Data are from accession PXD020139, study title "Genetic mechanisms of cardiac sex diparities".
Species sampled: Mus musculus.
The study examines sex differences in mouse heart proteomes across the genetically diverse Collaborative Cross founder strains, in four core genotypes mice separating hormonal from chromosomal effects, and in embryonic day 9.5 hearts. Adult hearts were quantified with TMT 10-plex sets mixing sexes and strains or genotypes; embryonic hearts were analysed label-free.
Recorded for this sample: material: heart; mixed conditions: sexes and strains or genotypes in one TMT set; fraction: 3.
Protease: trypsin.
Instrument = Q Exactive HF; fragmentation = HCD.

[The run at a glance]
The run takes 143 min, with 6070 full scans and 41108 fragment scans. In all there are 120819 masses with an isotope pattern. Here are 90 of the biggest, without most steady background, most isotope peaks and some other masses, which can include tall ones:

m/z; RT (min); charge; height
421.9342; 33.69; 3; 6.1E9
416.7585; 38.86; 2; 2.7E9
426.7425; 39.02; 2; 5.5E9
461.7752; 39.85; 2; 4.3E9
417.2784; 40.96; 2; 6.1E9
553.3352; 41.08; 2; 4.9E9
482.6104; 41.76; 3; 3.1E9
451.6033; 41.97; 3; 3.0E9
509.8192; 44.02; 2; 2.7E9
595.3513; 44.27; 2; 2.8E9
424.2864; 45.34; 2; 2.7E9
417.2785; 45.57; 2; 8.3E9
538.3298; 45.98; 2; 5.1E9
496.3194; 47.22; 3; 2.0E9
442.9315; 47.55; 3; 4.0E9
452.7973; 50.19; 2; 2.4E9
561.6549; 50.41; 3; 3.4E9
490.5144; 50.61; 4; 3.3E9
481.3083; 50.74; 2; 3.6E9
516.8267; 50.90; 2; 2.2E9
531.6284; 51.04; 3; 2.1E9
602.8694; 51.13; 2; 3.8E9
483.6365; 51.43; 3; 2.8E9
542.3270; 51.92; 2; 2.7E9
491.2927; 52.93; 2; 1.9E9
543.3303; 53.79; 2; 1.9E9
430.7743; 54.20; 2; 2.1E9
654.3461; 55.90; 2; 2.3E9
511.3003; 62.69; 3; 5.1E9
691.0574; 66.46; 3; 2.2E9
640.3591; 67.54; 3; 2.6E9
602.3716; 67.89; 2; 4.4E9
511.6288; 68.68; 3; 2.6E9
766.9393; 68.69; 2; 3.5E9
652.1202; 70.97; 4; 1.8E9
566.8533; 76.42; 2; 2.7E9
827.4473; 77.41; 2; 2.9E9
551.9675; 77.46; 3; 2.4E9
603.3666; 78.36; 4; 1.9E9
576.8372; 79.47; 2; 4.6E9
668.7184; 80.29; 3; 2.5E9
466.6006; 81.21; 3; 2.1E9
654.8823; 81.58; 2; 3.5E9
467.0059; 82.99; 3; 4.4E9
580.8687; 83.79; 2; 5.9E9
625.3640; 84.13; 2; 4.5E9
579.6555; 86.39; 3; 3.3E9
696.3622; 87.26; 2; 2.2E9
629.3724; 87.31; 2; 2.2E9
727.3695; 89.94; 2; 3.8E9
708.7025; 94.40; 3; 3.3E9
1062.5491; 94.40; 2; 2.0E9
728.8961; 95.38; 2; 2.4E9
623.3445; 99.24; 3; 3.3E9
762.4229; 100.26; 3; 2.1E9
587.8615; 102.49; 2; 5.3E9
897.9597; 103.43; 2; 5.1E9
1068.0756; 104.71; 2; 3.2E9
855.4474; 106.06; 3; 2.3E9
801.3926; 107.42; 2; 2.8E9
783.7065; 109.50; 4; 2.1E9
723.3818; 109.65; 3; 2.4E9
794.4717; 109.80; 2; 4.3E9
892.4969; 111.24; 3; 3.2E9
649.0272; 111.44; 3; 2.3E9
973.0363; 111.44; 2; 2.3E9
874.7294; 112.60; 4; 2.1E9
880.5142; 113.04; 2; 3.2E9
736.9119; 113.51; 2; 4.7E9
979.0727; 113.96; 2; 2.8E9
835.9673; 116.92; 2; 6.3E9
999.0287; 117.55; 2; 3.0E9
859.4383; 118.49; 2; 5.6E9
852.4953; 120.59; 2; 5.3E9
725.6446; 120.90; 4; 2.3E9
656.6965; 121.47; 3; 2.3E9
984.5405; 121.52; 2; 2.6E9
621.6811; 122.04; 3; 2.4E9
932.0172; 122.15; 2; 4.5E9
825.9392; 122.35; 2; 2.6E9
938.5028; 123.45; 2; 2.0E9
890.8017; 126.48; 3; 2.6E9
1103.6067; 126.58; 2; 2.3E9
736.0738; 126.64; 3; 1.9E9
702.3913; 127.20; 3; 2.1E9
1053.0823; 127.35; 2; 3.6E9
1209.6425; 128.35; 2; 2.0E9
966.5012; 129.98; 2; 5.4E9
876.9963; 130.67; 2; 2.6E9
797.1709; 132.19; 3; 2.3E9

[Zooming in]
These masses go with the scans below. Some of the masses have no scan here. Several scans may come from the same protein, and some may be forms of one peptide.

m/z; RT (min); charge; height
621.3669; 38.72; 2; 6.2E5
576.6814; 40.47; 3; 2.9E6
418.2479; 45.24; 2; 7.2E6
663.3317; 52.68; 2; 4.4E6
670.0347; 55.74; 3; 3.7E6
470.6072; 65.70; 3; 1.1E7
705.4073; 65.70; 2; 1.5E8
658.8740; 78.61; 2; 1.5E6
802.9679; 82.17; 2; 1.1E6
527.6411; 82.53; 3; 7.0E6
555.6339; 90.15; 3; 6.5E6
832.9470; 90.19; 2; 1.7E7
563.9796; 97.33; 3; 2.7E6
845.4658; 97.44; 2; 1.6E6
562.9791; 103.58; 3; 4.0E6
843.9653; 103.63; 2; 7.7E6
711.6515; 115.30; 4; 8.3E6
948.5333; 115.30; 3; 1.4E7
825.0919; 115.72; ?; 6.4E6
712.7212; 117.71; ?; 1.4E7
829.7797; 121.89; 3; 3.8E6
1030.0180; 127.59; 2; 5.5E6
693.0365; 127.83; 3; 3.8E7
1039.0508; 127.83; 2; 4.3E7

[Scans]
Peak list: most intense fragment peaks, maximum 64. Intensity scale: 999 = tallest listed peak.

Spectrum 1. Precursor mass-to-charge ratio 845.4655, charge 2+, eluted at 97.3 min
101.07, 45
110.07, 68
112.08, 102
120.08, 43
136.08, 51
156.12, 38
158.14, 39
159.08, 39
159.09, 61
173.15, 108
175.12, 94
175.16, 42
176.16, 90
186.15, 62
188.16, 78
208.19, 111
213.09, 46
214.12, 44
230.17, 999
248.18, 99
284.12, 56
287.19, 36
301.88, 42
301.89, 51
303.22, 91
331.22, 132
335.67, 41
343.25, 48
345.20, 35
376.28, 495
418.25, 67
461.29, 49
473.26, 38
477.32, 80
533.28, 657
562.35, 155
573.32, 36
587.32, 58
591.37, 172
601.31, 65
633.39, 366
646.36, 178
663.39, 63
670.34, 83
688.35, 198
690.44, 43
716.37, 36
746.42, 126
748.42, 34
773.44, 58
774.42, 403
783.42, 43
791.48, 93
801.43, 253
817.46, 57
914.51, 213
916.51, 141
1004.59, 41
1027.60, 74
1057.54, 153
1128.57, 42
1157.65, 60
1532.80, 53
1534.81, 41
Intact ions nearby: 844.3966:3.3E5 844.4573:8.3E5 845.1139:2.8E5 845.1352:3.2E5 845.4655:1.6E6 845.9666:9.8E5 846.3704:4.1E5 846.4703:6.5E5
First choice: [TMT6plex]-TSDLQAPDAWK[TMT6plex]
Match confidence: almost certain
Fragment ions:
m/z 101.07: imm Q
m/z 159.09: imm W
m/z 213.09: int(PD)
m/z 230.17: intact tag
m/z 284.12: int(APD)
m/z 303.22: a_1
m/z 331.22: b_1
m/z 376.28: y_1
m/z 418.25: b_2
m/z 533.28: b_3
m/z 562.35: y_2
m/z 633.39: y_3
m/z 646.36: b_4
m/z 746.42: a_5
m/z 748.42: y_4
m/z 774.42: b_5
m/z 916.51: y_6
m/z 1057.54: b_8
m/z 1128.57: b_9
m/z 1157.65: y_8

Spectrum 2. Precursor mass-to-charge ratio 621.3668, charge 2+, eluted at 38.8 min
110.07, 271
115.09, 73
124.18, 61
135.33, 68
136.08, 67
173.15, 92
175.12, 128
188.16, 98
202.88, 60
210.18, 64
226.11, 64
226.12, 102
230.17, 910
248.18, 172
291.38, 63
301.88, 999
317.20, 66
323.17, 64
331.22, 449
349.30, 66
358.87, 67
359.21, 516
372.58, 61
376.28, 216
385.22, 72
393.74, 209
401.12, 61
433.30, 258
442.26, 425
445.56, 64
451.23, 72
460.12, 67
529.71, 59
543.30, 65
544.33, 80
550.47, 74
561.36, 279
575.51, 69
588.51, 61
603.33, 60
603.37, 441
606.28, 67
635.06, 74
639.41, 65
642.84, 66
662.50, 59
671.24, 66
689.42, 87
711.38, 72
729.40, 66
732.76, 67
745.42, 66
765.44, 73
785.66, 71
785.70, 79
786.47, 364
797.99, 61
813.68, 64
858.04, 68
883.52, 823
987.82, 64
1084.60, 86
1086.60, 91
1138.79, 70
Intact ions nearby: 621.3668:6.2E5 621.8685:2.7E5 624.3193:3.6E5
First choice: [TMT6plex]-EPPQQGK[TMT6plex]
Match confidence: almost certain
Fragment ions:
m/z 230.17: intact tag
m/z 323.17: int(PPQ)
m/z 331.22: a_1
m/z 359.21: b_1
m/z 376.28: y_1
m/z 385.22: y_5-NH3²⁺
m/z 393.74: y_5²⁺
m/z 433.30: y_2
m/z 442.26: y_6²⁺
m/z 451.23: int(PPQQ)
m/z 544.33: y_3-NH3
m/z 561.36: y_3
m/z 689.42: y_4
m/z 786.47: y_5
m/z 883.52: y_6

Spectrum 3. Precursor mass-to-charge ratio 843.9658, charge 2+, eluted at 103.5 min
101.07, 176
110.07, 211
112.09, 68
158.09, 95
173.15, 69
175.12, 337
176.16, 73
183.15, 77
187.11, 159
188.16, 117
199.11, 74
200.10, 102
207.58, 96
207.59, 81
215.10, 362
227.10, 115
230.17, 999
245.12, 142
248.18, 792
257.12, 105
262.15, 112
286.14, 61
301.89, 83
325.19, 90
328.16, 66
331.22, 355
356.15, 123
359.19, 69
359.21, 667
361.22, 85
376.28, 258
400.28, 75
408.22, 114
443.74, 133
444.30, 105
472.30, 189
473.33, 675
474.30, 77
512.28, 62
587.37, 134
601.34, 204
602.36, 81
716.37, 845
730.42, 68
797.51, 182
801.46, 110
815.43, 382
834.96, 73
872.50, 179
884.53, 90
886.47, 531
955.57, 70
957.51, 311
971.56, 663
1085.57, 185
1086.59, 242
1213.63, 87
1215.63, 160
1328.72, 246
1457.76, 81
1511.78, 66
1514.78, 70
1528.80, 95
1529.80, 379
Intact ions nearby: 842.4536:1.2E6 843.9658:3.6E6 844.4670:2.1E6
First choice: [TMT6plex]-ELEDVAAQQLVSR
Match confidence: almost certain
Fragment ions:
m/z 101.07: imm Q
m/z 112.09: imm R-NH3
m/z 158.09: y_1-NH3
m/z 175.12: y_1
m/z 187.11: int(VS)
m/z 200.10: int(AQ)
m/z 215.10: int(DV)
m/z 230.17: intact tag
m/z 245.12: y_2-NH3
m/z 257.12: int(QQ)
m/z 262.15: y_2
m/z 286.14: int(DVA)
m/z 328.16: int(AQQ)
m/z 331.22: a_1
m/z 359.21: b_1
m/z 361.22: y_3
m/z 444.30: a_2
m/z 472.30: b_2
m/z 474.30: y_4
m/z 601.34: b_3
m/z 602.36: y_5
m/z 716.37: b_4
m/z 730.42: y_6
m/z 801.46: y_7
m/z 815.43: b_5
m/z 834.96: precursor-H2O²⁺
m/z 872.50: y_8
m/z 886.47: b_6
m/z 957.51: b_7
m/z 971.56: y_9
m/z 1085.57: b_8
m/z 1086.59: y_10
m/z 1213.63: b_9
m/z 1215.63: y_11
m/z 1328.72: y_12

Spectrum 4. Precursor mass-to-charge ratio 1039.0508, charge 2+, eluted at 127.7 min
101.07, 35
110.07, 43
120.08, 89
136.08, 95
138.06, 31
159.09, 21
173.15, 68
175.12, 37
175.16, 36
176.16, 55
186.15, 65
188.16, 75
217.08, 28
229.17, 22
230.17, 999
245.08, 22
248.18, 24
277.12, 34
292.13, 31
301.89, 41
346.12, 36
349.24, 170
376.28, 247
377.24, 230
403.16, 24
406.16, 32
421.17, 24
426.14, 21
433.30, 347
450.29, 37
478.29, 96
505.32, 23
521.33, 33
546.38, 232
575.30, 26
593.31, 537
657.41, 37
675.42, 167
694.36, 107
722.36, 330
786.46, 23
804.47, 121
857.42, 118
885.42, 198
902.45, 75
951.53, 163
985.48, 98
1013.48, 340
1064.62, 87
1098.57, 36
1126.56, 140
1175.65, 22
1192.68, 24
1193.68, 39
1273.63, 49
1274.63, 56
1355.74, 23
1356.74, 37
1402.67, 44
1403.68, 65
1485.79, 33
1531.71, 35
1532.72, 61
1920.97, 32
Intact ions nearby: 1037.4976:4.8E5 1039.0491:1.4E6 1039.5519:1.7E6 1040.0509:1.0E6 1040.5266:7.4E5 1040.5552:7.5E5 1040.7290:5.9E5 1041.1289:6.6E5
First choice: [TMT6plex]-FTDEYQLFEELGK[TMT6plex]
Match confidence: almost certain
Fragment ions:
m/z 101.07: imm Q
m/z 120.08: imm F
m/z 136.08: imm Y
m/z 217.08: int(TD)
m/z 230.17: intact tag
m/z 245.08: int(DE)
m/z 277.12: int(FE)
m/z 292.13: int(YQ)
m/z 346.12: int(TDE)
m/z 349.24: a_1
m/z 376.28: y_1
m/z 377.24: b_1
m/z 403.16: int(EYQ-H2O)
m/z 406.16: int(FEE)
m/z 421.17: int(EYQ)
m/z 433.30: y_2
m/z 450.29: a_2
m/z 478.29: b_2
m/z 546.38: y_3
m/z 575.30: b_3-H2O
m/z 593.31: b_3
m/z 657.41: y_4-H2O
m/z 675.42: y_4
m/z 694.36: a_4
m/z 722.36: b_4
m/z 786.46: y_5-H2O
m/z 804.47: y_5
m/z 857.42: a_5
m/z 885.42: b_5
m/z 951.53: y_6
m/z 985.48: a_6
m/z 1013.48: b_6
m/z 1064.62: y_7
m/z 1098.57: a_7
m/z 1126.56: b_7
m/z 1175.65: y_8-NH3
m/z 1192.68: y_8
m/z 1273.63: b_8
m/z 1274.63: b_8 isotope
m/z 1355.74: y_9
m/z 1356.74: y_9 isotope
m/z 1402.67: b_9
m/z 1403.68: b_9 isotope
m/z 1531.71: b_10
m/z 1532.72: b_10 isotope

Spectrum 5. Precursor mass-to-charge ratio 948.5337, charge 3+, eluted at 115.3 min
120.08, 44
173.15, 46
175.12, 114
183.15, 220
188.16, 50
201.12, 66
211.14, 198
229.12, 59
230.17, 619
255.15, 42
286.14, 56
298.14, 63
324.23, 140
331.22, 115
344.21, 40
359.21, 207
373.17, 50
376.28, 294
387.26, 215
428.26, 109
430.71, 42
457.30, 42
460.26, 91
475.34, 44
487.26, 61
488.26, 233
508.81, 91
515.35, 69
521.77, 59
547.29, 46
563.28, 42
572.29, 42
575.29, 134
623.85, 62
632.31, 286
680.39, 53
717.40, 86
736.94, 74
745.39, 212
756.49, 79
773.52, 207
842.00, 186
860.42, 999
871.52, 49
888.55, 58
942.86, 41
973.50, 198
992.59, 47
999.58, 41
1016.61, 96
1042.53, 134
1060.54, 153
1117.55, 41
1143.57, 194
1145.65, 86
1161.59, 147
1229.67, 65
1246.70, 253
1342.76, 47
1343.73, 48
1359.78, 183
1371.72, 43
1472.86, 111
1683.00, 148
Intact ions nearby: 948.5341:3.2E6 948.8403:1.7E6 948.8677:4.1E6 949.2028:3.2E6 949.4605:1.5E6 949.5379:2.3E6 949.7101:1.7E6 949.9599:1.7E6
First choice: [TMT6plex]-EESGLDLSTPILITEQDQIRK[TMT6plex]
Match confidence: almost certain
Fragment ions:
m/z 183.15: int(PI-CO)
m/z 201.12: int(LS)
m/z 211.14: int(PI)
m/z 229.12: int(LD)
m/z 230.17: intact tag
m/z 286.14: int(GLD)
m/z 324.23: int(PIL)
m/z 331.22: a_1
m/z 359.21: b_1
m/z 373.17: int(SGLD)
m/z 376.28: y_1
m/z 387.26: y_4²⁺
m/z 460.26: a_2
m/z 488.26: b_2
m/z 508.81: y_6²⁺
m/z 515.35: y_2-NH3
m/z 547.29: a_3
m/z 575.29: b_3
m/z 623.85: y_8²⁺
m/z 632.31: b_4
m/z 680.39: y_9²⁺
m/z 717.40: a_5
m/z 736.94: y_10²⁺
m/z 745.39: b_5
m/z 756.49: y_4-NH3
m/z 773.52: y_4
m/z 842.00: y_12²⁺
m/z 860.42: b_6
m/z 871.52: y_5-NH3
m/z 888.55: y_5
m/z 942.86: precursor-NH3³⁺
m/z 973.50: b_7
m/z 992.59: y_15²⁺
m/z 999.58: y_6-NH3
m/z 1016.61: y_6
m/z 1042.53: b_8-H2O
m/z 1060.54: b_8
m/z 1143.57: b_9-H2O
m/z 1145.65: y_7
m/z 1161.59: b_9
m/z 1229.67: y_8-NH3
m/z 1246.70: y_8
m/z 1342.76: y_9-NH3
m/z 1343.73: a_11
m/z 1359.78: y_9
m/z 1371.72: b_11
m/z 1472.86: y_10
m/z 1683.00: y_12

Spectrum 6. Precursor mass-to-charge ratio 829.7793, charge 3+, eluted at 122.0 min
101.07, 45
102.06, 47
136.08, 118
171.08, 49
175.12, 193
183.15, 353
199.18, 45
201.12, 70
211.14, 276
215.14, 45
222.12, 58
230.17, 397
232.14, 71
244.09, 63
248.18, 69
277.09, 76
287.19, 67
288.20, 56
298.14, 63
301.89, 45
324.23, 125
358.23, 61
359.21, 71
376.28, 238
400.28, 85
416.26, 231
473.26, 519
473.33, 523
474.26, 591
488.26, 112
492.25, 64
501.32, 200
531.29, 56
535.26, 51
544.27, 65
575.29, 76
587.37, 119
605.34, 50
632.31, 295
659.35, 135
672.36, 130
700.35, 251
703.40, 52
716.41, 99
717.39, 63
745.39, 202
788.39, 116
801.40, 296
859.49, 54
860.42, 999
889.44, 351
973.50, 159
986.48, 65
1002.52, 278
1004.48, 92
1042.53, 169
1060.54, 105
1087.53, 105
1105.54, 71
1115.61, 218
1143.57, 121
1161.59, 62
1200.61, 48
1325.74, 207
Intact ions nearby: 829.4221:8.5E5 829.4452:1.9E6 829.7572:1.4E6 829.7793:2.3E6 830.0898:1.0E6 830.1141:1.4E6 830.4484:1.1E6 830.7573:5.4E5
First choice: [TMT6plex]-EESGLDLSTPILITEQDQIR via the M+1 peak
Match confidence: almost certain
Fragment ions:
m/z 101.07: imm Q
m/z 102.06: imm E
m/z 175.12: y_1
m/z 183.15: int(PI-CO)
m/z 201.12: int(LS)
m/z 211.14: int(PI)
m/z 215.14: int(IT)
m/z 230.17: intact tag
m/z 244.09: int(QD)
m/z 288.20: y_2
m/z 324.23: int(PIL)
m/z 359.21: b_1
m/z 416.26: y_3
m/z 488.26: b_2
m/z 531.29: y_4
m/z 575.29: b_3
m/z 632.31: b_4
m/z 659.35: y_5
m/z 717.39: a_5
m/z 745.39: b_5
m/z 788.39: y_6
m/z 860.42: b_6
m/z 889.44: y_7
m/z 973.50: b_7
m/z 1002.52: y_8
m/z 1042.53: b_8-H2O
m/z 1060.54: b_8
m/z 1115.61: y_9
m/z 1143.57: b_9-H2O
m/z 1161.59: b_9
m/z 1325.74: y_11

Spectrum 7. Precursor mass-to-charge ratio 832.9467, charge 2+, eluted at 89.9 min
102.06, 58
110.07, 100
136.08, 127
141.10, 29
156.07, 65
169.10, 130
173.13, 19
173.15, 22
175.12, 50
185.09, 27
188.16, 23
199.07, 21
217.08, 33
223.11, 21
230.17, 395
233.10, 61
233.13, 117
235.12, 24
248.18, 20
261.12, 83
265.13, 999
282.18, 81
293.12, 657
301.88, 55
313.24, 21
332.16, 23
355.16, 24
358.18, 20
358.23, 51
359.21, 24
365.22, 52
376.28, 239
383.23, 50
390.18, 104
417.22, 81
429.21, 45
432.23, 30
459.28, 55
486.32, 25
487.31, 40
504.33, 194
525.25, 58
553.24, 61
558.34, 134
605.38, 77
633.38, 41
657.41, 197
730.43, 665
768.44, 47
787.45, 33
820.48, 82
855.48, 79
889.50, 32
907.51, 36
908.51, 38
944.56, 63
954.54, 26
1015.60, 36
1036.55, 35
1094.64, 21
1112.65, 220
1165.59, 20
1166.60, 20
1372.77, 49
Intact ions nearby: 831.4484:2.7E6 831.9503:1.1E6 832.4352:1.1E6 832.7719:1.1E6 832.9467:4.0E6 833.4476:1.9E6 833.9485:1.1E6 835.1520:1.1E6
First choice: [Acetyl]-SYPYPALTPEQK[TMT6plex]
Match confidence: highly likely
Fragment ions:
m/z 102.06: a_1
m/z 136.08: imm Y
m/z 230.17: intact tag
m/z 282.18: int(PAL)
m/z 332.16: int(YPA)
m/z 355.16: int(PEQ)
m/z 358.18: int(PYP)
m/z 376.28: y_1
m/z 383.23: int(PALT)
m/z 429.21: int(PYPA)
m/z 486.32: y_2-H2O
m/z 487.31: y_2-NH3
m/z 504.33: y_2
m/z 633.38: y_3
m/z 730.43: y_4
m/z 944.56: y_6
m/z 1015.60: y_7
m/z 1094.64: y_8-H2O
m/z 1112.65: y_8
m/z 1372.77: y_10

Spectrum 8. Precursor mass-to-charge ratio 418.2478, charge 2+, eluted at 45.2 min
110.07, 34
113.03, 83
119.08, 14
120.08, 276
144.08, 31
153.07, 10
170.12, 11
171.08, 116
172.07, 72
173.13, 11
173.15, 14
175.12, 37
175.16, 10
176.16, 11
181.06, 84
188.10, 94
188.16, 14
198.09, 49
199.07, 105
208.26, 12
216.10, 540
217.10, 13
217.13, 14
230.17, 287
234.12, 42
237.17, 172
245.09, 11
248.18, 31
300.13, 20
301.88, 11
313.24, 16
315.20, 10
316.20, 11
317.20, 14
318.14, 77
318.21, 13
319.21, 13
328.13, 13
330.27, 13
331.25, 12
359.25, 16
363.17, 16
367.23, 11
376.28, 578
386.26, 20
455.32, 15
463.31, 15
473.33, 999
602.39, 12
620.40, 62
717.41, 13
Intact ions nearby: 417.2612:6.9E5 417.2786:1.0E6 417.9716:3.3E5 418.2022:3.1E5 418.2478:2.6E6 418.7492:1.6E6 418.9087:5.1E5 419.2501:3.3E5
First choice: unidentified

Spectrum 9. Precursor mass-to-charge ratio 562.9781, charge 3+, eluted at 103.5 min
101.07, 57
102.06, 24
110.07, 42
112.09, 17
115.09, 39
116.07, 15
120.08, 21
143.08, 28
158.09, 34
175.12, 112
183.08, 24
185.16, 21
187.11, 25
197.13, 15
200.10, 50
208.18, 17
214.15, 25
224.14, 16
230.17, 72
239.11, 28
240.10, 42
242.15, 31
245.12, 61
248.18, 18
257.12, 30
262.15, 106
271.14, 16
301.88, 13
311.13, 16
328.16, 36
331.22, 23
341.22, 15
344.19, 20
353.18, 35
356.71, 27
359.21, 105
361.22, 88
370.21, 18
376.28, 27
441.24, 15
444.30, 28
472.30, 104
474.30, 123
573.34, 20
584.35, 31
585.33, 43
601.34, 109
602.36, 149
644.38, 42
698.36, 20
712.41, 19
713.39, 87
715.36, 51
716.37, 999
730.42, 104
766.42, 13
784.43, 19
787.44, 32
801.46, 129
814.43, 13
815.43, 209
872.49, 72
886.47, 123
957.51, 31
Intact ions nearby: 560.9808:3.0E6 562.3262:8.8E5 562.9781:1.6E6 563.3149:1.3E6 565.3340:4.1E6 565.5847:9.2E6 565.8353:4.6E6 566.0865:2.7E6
Same neutral mass as scan 3, in a different charge state and at about the same time. The peaks in common include that scan's y_1, y_2, y_3, y_4, y_5, y_6, y_7 and y_8.
First choice: [TMT6plex]-ELEDVAAQQLVSR
Match confidence: almost certain
Fragment ions:
m/z 101.07: imm Q
m/z 102.06: imm E
m/z 112.09: imm R-NH3
m/z 115.09: int(AA-CO)
m/z 143.08: int(AA)
m/z 158.09: y_1-NH3
m/z 175.12: y_1
m/z 187.11: int(VS)
m/z 200.10: int(AQ)
m/z 214.15: int(QL-CO)
m/z 230.17: intact tag
m/z 242.15: int(QL)
m/z 245.12: y_2-NH3
m/z 257.12: int(QQ)
m/z 262.15: y_2
m/z 271.14: int(AAQ)
m/z 328.16: int(AQQ)
m/z 331.22: a_1
m/z 341.22: int(QLV)
m/z 344.19: y_3-NH3
m/z 356.71: y_6-H2O²⁺
m/z 359.21: b_1
m/z 361.22: y_3
m/z 370.21: int(QQL)
m/z 441.24: int(AQQL)
m/z 444.30: a_2
m/z 472.30: b_2
m/z 474.30: y_4
m/z 573.34: a_3
m/z 584.35: y_5-H2O
m/z 585.33: y_5-NH3
m/z 601.34: b_3
m/z 602.36: y_5
m/z 698.36: b_4-H2O
m/z 712.41: y_6-H2O
m/z 713.39: y_6-NH3
m/z 716.37: b_4
m/z 730.42: y_6
m/z 784.43: y_7-NH3
m/z 787.44: a_5
m/z 801.46: y_7
m/z 815.43: b_5
m/z 872.49: y_8
m/z 886.47: b_6
m/z 957.51: b_7

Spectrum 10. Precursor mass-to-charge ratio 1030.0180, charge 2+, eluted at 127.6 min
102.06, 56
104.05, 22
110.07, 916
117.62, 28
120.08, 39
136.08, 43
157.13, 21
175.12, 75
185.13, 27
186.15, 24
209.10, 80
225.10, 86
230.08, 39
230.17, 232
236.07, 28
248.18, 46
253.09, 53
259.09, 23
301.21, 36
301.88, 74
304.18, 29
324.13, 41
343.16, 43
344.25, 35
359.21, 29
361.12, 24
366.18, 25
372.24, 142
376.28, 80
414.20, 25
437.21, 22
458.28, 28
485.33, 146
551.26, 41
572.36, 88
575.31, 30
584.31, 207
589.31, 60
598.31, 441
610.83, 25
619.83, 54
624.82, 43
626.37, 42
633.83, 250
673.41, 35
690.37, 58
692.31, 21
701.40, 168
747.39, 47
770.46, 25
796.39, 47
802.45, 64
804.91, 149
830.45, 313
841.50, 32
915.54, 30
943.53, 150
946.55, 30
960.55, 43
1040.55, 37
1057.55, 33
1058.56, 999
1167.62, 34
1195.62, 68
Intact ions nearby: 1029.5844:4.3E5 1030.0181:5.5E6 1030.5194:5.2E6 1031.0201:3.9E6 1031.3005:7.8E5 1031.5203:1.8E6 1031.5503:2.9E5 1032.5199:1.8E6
First choice: unassigned

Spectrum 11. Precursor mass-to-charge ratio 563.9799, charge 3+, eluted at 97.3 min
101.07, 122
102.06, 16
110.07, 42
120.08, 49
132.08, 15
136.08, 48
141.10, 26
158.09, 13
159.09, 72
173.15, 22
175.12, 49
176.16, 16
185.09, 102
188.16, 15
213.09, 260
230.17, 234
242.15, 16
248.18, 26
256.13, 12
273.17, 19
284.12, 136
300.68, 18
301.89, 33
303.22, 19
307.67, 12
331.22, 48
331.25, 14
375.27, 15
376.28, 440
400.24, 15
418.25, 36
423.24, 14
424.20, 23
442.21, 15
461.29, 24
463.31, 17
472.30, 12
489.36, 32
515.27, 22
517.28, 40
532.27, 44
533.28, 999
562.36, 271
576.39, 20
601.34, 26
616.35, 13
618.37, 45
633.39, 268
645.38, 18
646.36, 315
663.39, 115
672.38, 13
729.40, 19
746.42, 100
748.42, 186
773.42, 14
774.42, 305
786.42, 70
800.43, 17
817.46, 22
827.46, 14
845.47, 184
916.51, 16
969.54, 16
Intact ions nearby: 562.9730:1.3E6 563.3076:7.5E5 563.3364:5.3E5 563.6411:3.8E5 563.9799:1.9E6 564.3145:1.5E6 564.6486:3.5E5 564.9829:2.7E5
The same neutral mass as scan 1, in a different charge state and at about the same time. Recurring here: that scan's b_3, b_4, b_5, y_1, y_2, y_3, y_4 and y_6.
First choice: [TMT6plex]-TSDLQAPDAWK[TMT6plex]
Match confidence: almost certain
Fragment ions:
m/z 101.07: imm Q
m/z 159.09: imm W
m/z 185.09: int(PD-CO)
m/z 213.09: int(PD)
m/z 230.17: intact tag
m/z 242.15: int(LQ)
m/z 273.17: y_2-NH3²⁺
m/z 284.12: int(APD)
m/z 303.22: a_1
m/z 331.22: b_1
m/z 376.28: y_1
m/z 400.24: b_2-H2O
m/z 418.25: b_2
m/z 423.24: y_5²⁺
m/z 515.27: b_3-H2O
m/z 533.28: b_3
m/z 562.36: y_2
m/z 618.37: a_4
m/z 633.39: y_3
m/z 646.36: b_4
m/z 746.42: a_5
m/z 748.42: y_4
m/z 774.42: b_5
m/z 916.51: y_6

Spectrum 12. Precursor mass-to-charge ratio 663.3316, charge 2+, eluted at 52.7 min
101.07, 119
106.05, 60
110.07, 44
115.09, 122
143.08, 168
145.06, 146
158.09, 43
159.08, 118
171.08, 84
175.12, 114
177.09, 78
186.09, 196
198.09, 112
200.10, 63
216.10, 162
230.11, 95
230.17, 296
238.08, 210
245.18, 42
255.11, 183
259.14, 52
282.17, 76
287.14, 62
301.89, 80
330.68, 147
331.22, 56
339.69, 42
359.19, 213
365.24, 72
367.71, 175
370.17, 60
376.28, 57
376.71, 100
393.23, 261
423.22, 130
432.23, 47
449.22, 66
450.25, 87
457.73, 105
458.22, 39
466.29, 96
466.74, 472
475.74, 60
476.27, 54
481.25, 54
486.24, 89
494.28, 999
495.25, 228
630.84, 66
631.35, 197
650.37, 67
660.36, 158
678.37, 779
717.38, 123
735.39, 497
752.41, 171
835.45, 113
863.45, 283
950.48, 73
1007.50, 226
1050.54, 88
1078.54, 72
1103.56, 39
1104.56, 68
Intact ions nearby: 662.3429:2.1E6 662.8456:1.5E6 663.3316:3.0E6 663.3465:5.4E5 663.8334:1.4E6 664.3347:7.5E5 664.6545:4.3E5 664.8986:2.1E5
First choice: [TMT6plex]-YTPSGQSGAAAS
Match confidence: almost certain
Fragment ions:
m/z 101.07: imm Q
m/z 106.05: y_1
m/z 115.09: int(AA-CO)
m/z 143.08: int(AA)
m/z 145.06: int(SG)
m/z 158.09: int(GQ-CO)
m/z 159.08: y_2-H2O
m/z 177.09: y_2
m/z 186.09: int(GQ)
m/z 198.09: int(QS-H2O)
m/z 200.10: int(GAA)
m/z 216.10: int(QS)
m/z 230.11: y_3-H2O
m/z 230.17: intact tag
m/z 287.14: int(SGAA)
m/z 365.24: a_1
m/z 370.17: int(PSGQ)
m/z 393.23: b_1
m/z 466.29: a_2
m/z 476.27: b_2-H2O
m/z 494.28: b_2
m/z 650.37: a_4
m/z 660.36: b_4-H2O
m/z 678.37: b_4
m/z 717.38: b_5-H2O
m/z 735.39: b_5
m/z 835.45: a_6
m/z 863.45: b_6
m/z 950.48: b_7
m/z 1007.50: b_8
m/z 1050.54: a_9
m/z 1078.54: b_9

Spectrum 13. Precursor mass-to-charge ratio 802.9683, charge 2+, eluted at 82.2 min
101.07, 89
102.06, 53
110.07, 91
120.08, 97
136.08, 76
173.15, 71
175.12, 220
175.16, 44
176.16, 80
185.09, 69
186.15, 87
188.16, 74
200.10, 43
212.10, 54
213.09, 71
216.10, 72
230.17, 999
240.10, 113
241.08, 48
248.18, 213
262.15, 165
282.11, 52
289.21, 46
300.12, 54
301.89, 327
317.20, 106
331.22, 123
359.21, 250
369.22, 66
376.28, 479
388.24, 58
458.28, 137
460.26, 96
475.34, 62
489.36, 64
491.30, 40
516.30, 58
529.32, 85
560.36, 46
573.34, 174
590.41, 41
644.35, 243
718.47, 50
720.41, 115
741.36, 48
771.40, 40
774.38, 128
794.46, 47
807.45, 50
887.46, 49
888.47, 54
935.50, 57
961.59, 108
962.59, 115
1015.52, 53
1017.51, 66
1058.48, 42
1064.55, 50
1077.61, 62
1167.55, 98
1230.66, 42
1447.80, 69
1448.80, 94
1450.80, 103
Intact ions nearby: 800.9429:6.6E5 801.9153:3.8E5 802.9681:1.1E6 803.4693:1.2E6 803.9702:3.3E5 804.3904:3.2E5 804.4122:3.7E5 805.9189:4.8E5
First choice: [TMT6plex]-SAQEEIQTLK[TMT6plex]
Match confidence: almost certain
Fragment ions:
m/z 101.07: imm Q
m/z 102.06: imm E
m/z 230.17: intact tag
m/z 289.21: a_1
m/z 317.20: b_1
m/z 376.28: y_1
m/z 388.24: b_2
m/z 489.36: y_2
m/z 516.30: b_3
m/z 590.41: y_3
m/z 718.47: y_4
m/z 774.38: b_5
m/z 794.46: precursor-NH3²⁺
m/z 887.46: b_6
m/z 888.47: b_6 isotope
m/z 1015.52: b_7

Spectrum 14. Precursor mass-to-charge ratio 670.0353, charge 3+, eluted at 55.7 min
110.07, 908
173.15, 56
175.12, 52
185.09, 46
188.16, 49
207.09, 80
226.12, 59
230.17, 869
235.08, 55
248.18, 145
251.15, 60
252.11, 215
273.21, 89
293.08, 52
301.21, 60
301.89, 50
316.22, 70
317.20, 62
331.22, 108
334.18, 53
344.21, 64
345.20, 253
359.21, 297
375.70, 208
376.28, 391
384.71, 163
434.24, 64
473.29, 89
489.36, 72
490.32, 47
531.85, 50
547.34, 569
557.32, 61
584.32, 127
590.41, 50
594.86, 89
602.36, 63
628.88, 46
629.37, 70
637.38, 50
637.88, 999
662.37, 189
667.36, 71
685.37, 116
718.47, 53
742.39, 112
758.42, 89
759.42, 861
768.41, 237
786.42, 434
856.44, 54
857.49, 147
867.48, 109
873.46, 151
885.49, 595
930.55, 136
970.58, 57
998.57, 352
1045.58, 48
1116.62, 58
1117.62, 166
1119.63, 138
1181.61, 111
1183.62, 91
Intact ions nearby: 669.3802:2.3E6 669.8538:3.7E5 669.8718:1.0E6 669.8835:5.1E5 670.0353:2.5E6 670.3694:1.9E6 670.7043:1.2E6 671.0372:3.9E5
First choice: [TMT6plex]-EPQTTVIHNPDGNK[TMT6plex]
Match confidence: almost certain
Fragment ions:
m/z 110.07: imm H
m/z 226.12: int(PQ)
m/z 230.17: intact tag
m/z 251.15: int(IH)
m/z 252.11: int(HN)
m/z 331.22: a_1
m/z 359.21: b_1
m/z 376.28: y_1
m/z 473.29: y_2-NH3
m/z 490.32: y_2
m/z 547.34: y_3
m/z 584.32: b_3
m/z 662.37: y_4
m/z 667.36: b_4-H2O
m/z 685.37: b_4
m/z 742.39: y_5-NH3
m/z 758.42: a_5
m/z 759.42: y_5
m/z 768.41: b_5-H2O
m/z 786.42: b_5
m/z 856.44: y_6-NH3
m/z 857.49: a_6
m/z 867.48: b_6-H2O
m/z 873.46: y_6
m/z 885.49: b_6
m/z 970.58: a_7
m/z 998.57: b_7
m/z 1117.62: b_8-H2O

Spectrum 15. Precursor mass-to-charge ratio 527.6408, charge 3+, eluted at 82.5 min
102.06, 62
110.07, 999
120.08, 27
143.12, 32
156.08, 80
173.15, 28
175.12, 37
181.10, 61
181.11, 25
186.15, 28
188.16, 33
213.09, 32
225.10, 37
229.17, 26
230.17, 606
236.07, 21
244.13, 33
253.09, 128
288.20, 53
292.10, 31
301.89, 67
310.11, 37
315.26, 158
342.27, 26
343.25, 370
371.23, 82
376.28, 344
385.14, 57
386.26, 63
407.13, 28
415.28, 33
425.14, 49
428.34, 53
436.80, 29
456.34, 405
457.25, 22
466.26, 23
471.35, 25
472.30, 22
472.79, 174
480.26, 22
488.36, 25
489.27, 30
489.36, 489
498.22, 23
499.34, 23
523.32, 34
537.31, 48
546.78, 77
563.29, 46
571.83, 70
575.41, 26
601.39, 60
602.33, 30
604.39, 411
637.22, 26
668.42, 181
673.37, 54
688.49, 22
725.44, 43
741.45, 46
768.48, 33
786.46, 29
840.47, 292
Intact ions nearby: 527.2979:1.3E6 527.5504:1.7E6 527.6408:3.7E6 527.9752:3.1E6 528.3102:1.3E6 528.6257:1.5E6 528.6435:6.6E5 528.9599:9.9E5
First choice: [TMT6plex]-ILPDGDHDLK[TMT6plex]
Match confidence: almost certain
Fragment ions:
m/z 110.07: imm H
m/z 213.09: int(PD)
m/z 225.10: int(DH-CO)
m/z 230.17: intact tag
m/z 253.09: int(DH)
m/z 310.11: int(GDH)
m/z 315.26: a_1
m/z 343.25: b_1
m/z 371.23: y_4²⁺
m/z 376.28: y_1
m/z 385.14: int(PDGD)
m/z 425.14: int(DGDH)
m/z 428.34: a_2
m/z 456.34: b_2
m/z 457.25: y_6²⁺
m/z 471.35: y_2-H2O
m/z 480.26: b_7-H2O²⁺
m/z 489.27: b_7²⁺
m/z 489.36: y_2
m/z 546.78: b_8²⁺
m/z 563.29: y_8²⁺
m/z 604.39: y_3
m/z 637.22: int(PDGDHD)
m/z 668.42: b_4
m/z 725.44: b_5
m/z 741.45: y_4
m/z 840.47: b_6

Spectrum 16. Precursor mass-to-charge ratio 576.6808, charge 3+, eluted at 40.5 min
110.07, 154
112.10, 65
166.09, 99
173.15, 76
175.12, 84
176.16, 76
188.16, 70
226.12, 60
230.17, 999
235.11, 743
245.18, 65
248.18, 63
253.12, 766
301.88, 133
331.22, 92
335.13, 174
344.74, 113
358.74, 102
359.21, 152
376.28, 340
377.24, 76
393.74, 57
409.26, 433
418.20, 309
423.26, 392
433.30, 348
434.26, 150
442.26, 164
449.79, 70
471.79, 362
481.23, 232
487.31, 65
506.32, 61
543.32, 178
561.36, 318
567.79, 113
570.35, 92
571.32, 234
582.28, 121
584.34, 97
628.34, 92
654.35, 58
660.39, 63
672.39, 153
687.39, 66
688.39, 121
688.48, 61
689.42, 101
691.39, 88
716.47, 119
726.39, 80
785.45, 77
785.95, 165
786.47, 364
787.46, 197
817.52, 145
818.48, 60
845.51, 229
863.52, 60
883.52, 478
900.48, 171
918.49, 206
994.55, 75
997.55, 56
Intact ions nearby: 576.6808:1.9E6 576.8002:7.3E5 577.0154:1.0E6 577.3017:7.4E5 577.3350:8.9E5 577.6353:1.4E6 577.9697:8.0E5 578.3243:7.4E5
Compared with scan 2, the neutral mass is about 486.30 Da heavier. Shared peaks include that scan's b_1, y_1, y_2, y_3, y_5, y_5²⁺, y_6 and y_6²⁺.
First choice: [TMT6plex]-EK[TMT6plex]EPPQQGK[TMT6plex]
Match confidence: almost certain
Fragment ions:
m/z 230.17: intact tag
m/z 331.22: a_1
m/z 358.74: b_2²⁺
m/z 359.21: b_1
m/z 376.28: y_1
m/z 393.74: y_5²⁺
m/z 423.26: b_3²⁺
m/z 433.30: y_2
m/z 442.26: y_6²⁺
m/z 471.79: b_4²⁺
m/z 561.36: y_3
m/z 584.34: b_6²⁺
m/z 672.39: y_4-NH3
m/z 688.48: a_2
m/z 716.47: b_2
m/z 786.47: y_5
m/z 817.52: a_3
m/z 845.51: b_3
m/z 883.52: y_6
m/z 994.55: y_7-H2O

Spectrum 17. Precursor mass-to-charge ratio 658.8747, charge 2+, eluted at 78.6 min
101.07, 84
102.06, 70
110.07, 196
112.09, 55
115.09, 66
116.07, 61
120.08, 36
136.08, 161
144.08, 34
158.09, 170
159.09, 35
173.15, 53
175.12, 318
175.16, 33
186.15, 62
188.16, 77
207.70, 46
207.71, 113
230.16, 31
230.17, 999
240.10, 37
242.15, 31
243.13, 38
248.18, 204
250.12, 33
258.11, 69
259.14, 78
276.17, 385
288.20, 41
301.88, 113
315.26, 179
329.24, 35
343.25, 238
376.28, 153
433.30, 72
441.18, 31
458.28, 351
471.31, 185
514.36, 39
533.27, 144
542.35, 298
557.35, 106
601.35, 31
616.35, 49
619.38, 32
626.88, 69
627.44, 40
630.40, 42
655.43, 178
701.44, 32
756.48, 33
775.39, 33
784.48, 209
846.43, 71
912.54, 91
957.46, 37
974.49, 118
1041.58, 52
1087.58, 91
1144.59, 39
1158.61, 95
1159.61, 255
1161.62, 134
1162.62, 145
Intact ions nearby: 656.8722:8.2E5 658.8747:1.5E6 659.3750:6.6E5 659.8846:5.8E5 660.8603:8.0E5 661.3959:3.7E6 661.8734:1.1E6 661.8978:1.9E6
First choice: [TMT6plex]-LQALEQETR
Match confidence: almost certain
Fragment ions:
m/z 101.07: imm Q
m/z 102.06: imm E
m/z 112.09: imm R-NH3
m/z 158.09: y_1-NH3
m/z 175.12: y_1
m/z 230.17: intact tag
m/z 259.14: y_2-NH3
m/z 276.17: y_2
m/z 315.26: a_1
m/z 343.25: b_1
m/z 471.31: b_2
m/z 514.36: a_3
m/z 533.27: y_4
m/z 542.35: b_3
m/z 627.44: a_4
m/z 655.43: b_4
m/z 756.48: a_5
m/z 775.39: y_6
m/z 784.48: b_5
m/z 846.43: y_7
m/z 912.54: b_6
m/z 957.46: y_8-NH3
m/z 974.49: y_8
m/z 1041.58: b_7

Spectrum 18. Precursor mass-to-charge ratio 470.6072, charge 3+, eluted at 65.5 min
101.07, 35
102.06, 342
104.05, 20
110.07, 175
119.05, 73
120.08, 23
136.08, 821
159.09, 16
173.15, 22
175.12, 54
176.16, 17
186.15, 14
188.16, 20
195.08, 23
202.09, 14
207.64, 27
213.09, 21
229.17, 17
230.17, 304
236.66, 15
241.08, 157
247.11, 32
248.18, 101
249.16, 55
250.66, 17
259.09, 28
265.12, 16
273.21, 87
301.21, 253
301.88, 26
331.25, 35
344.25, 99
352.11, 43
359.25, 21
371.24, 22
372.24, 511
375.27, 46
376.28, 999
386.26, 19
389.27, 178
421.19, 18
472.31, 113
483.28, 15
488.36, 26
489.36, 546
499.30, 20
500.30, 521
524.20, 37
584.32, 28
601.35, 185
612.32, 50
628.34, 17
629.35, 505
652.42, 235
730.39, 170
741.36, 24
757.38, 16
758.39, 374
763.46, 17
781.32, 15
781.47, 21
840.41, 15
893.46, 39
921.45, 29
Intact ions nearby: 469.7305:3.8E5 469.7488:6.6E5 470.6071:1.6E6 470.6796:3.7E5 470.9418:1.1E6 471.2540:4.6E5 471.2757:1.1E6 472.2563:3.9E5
First choice: [TMT6plex]-AAQEEYIK[TMT6plex]
Match confidence: almost certain
Fragment ions:
m/z 101.07: imm Q
m/z 102.06: imm E
m/z 136.08: imm Y
m/z 230.17: intact tag
m/z 241.08: int(EE-H2O)
m/z 259.09: int(EE)
m/z 273.21: a_1
m/z 301.21: b_1
m/z 344.25: a_2
m/z 359.25: y_1-NH3
m/z 372.24: b_2
m/z 376.28: y_1
m/z 472.31: a_3
m/z 483.28: b_3-NH3
m/z 489.36: y_2
m/z 500.30: b_3
m/z 601.35: a_4
m/z 612.32: b_4-NH3
m/z 629.35: b_4
m/z 652.42: y_3
m/z 730.39: a_5
m/z 741.36: b_5-NH3
m/z 758.39: b_5
m/z 763.46: y_4-H2O
m/z 781.47: y_4
m/z 893.46: a_6
m/z 921.45: b_6

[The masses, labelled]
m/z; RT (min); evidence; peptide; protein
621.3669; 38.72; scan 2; [TMT6plex]-EPPQQGK[TMT6plex]; Abcf1
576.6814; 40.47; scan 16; [TMT6plex]-EK[TMT6plex]EPPQQGK[TMT6plex]; Abcf1
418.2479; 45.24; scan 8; no label; -
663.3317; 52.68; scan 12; [TMT6plex]-YTPSGQSGAAAS; Aldoa
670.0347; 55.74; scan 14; [TMT6plex]-EPQTTVIHNPDGNK[TMT6plex]; Camk2d (or a close relative)
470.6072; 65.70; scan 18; [TMT6plex]-AAQEEYIK[TMT6plex]; Aldoa
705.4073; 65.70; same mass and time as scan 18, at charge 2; [TMT6plex]-AAQEEYIK[TMT6plex]; Aldoa
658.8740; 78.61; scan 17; [TMT6plex]-LQALEQETR; Ppl
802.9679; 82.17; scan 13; [TMT6plex]-SAQEEIQTLK[TMT6plex]; Ppl
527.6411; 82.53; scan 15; [TMT6plex]-ILPDGDHDLK[TMT6plex]; Aldoa (or a close relative)
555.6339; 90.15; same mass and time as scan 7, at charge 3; [Acetyl]-SYPYPALTPEQK[TMT6plex]; a variant or close relative of Aldoa
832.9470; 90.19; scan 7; [Acetyl]-SYPYPALTPEQK[TMT6plex]; a variant or close relative of Aldoa
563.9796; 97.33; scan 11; [TMT6plex]-TSDLQAPDAWK[TMT6plex]; Perm1
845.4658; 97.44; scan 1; [TMT6plex]-TSDLQAPDAWK[TMT6plex]; Perm1
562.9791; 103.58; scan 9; [TMT6plex]-ELEDVAAQQLVSR; Perm1
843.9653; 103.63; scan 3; [TMT6plex]-ELEDVAAQQLVSR; Perm1
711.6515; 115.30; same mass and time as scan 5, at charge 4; [TMT6plex]-EESGLDLSTPILITEQDQIRK[TMT6plex]; Perm1
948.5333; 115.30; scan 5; [TMT6plex]-EESGLDLSTPILITEQDQIRK[TMT6plex]; Perm1
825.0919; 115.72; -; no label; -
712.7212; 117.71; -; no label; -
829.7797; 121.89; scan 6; [TMT6plex]-EESGLDLSTPILITEQDQIR via the M+1 peak; Perm1
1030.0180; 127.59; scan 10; no label; -
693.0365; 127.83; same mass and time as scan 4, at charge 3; [TMT6plex]-FTDEYQLFEELGK[TMT6plex]; Camk2d (or a close relative)
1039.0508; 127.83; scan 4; [TMT6plex]-FTDEYQLFEELGK[TMT6plex]; Camk2d (or a close relative)

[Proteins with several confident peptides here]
- Scans 1, 3, 5, 6, 9 and 11: 4 peptides of PGC-1 and ERR-induced regulator in muscle protein 1 (Perm1, Q149B8). These scans cover residues 75-87, 245-265 and 759-769 of its 807 residues.
- Scans 2 and 16: 2 peptides of ATP-binding cassette sub-family F member 1 (Abcf1, Q6P542). These scans cover residues 206-214 of its 837 residues.
- Scans 4 and 14: 2 peptides of Isoform 3 of Calcium/calmodulin-dependent protein kinase type II subunit delta (Camk2d, Q6PHZ2-4). These scans cover residues 10-22 and 329-342 of its 492 residues. Each could also come from a close relative.
- Scans 7, 12, 15 and 18: 4 peptides of Fructose-bisphosphate aldolase A (Aldoa, P05064) or of its close relatives.
- Scans 13 and 17: 2 peptides of Periplakin (Ppl, Q9R269). These scans cover residues 913-922 and 976-984 of its 1755 residues.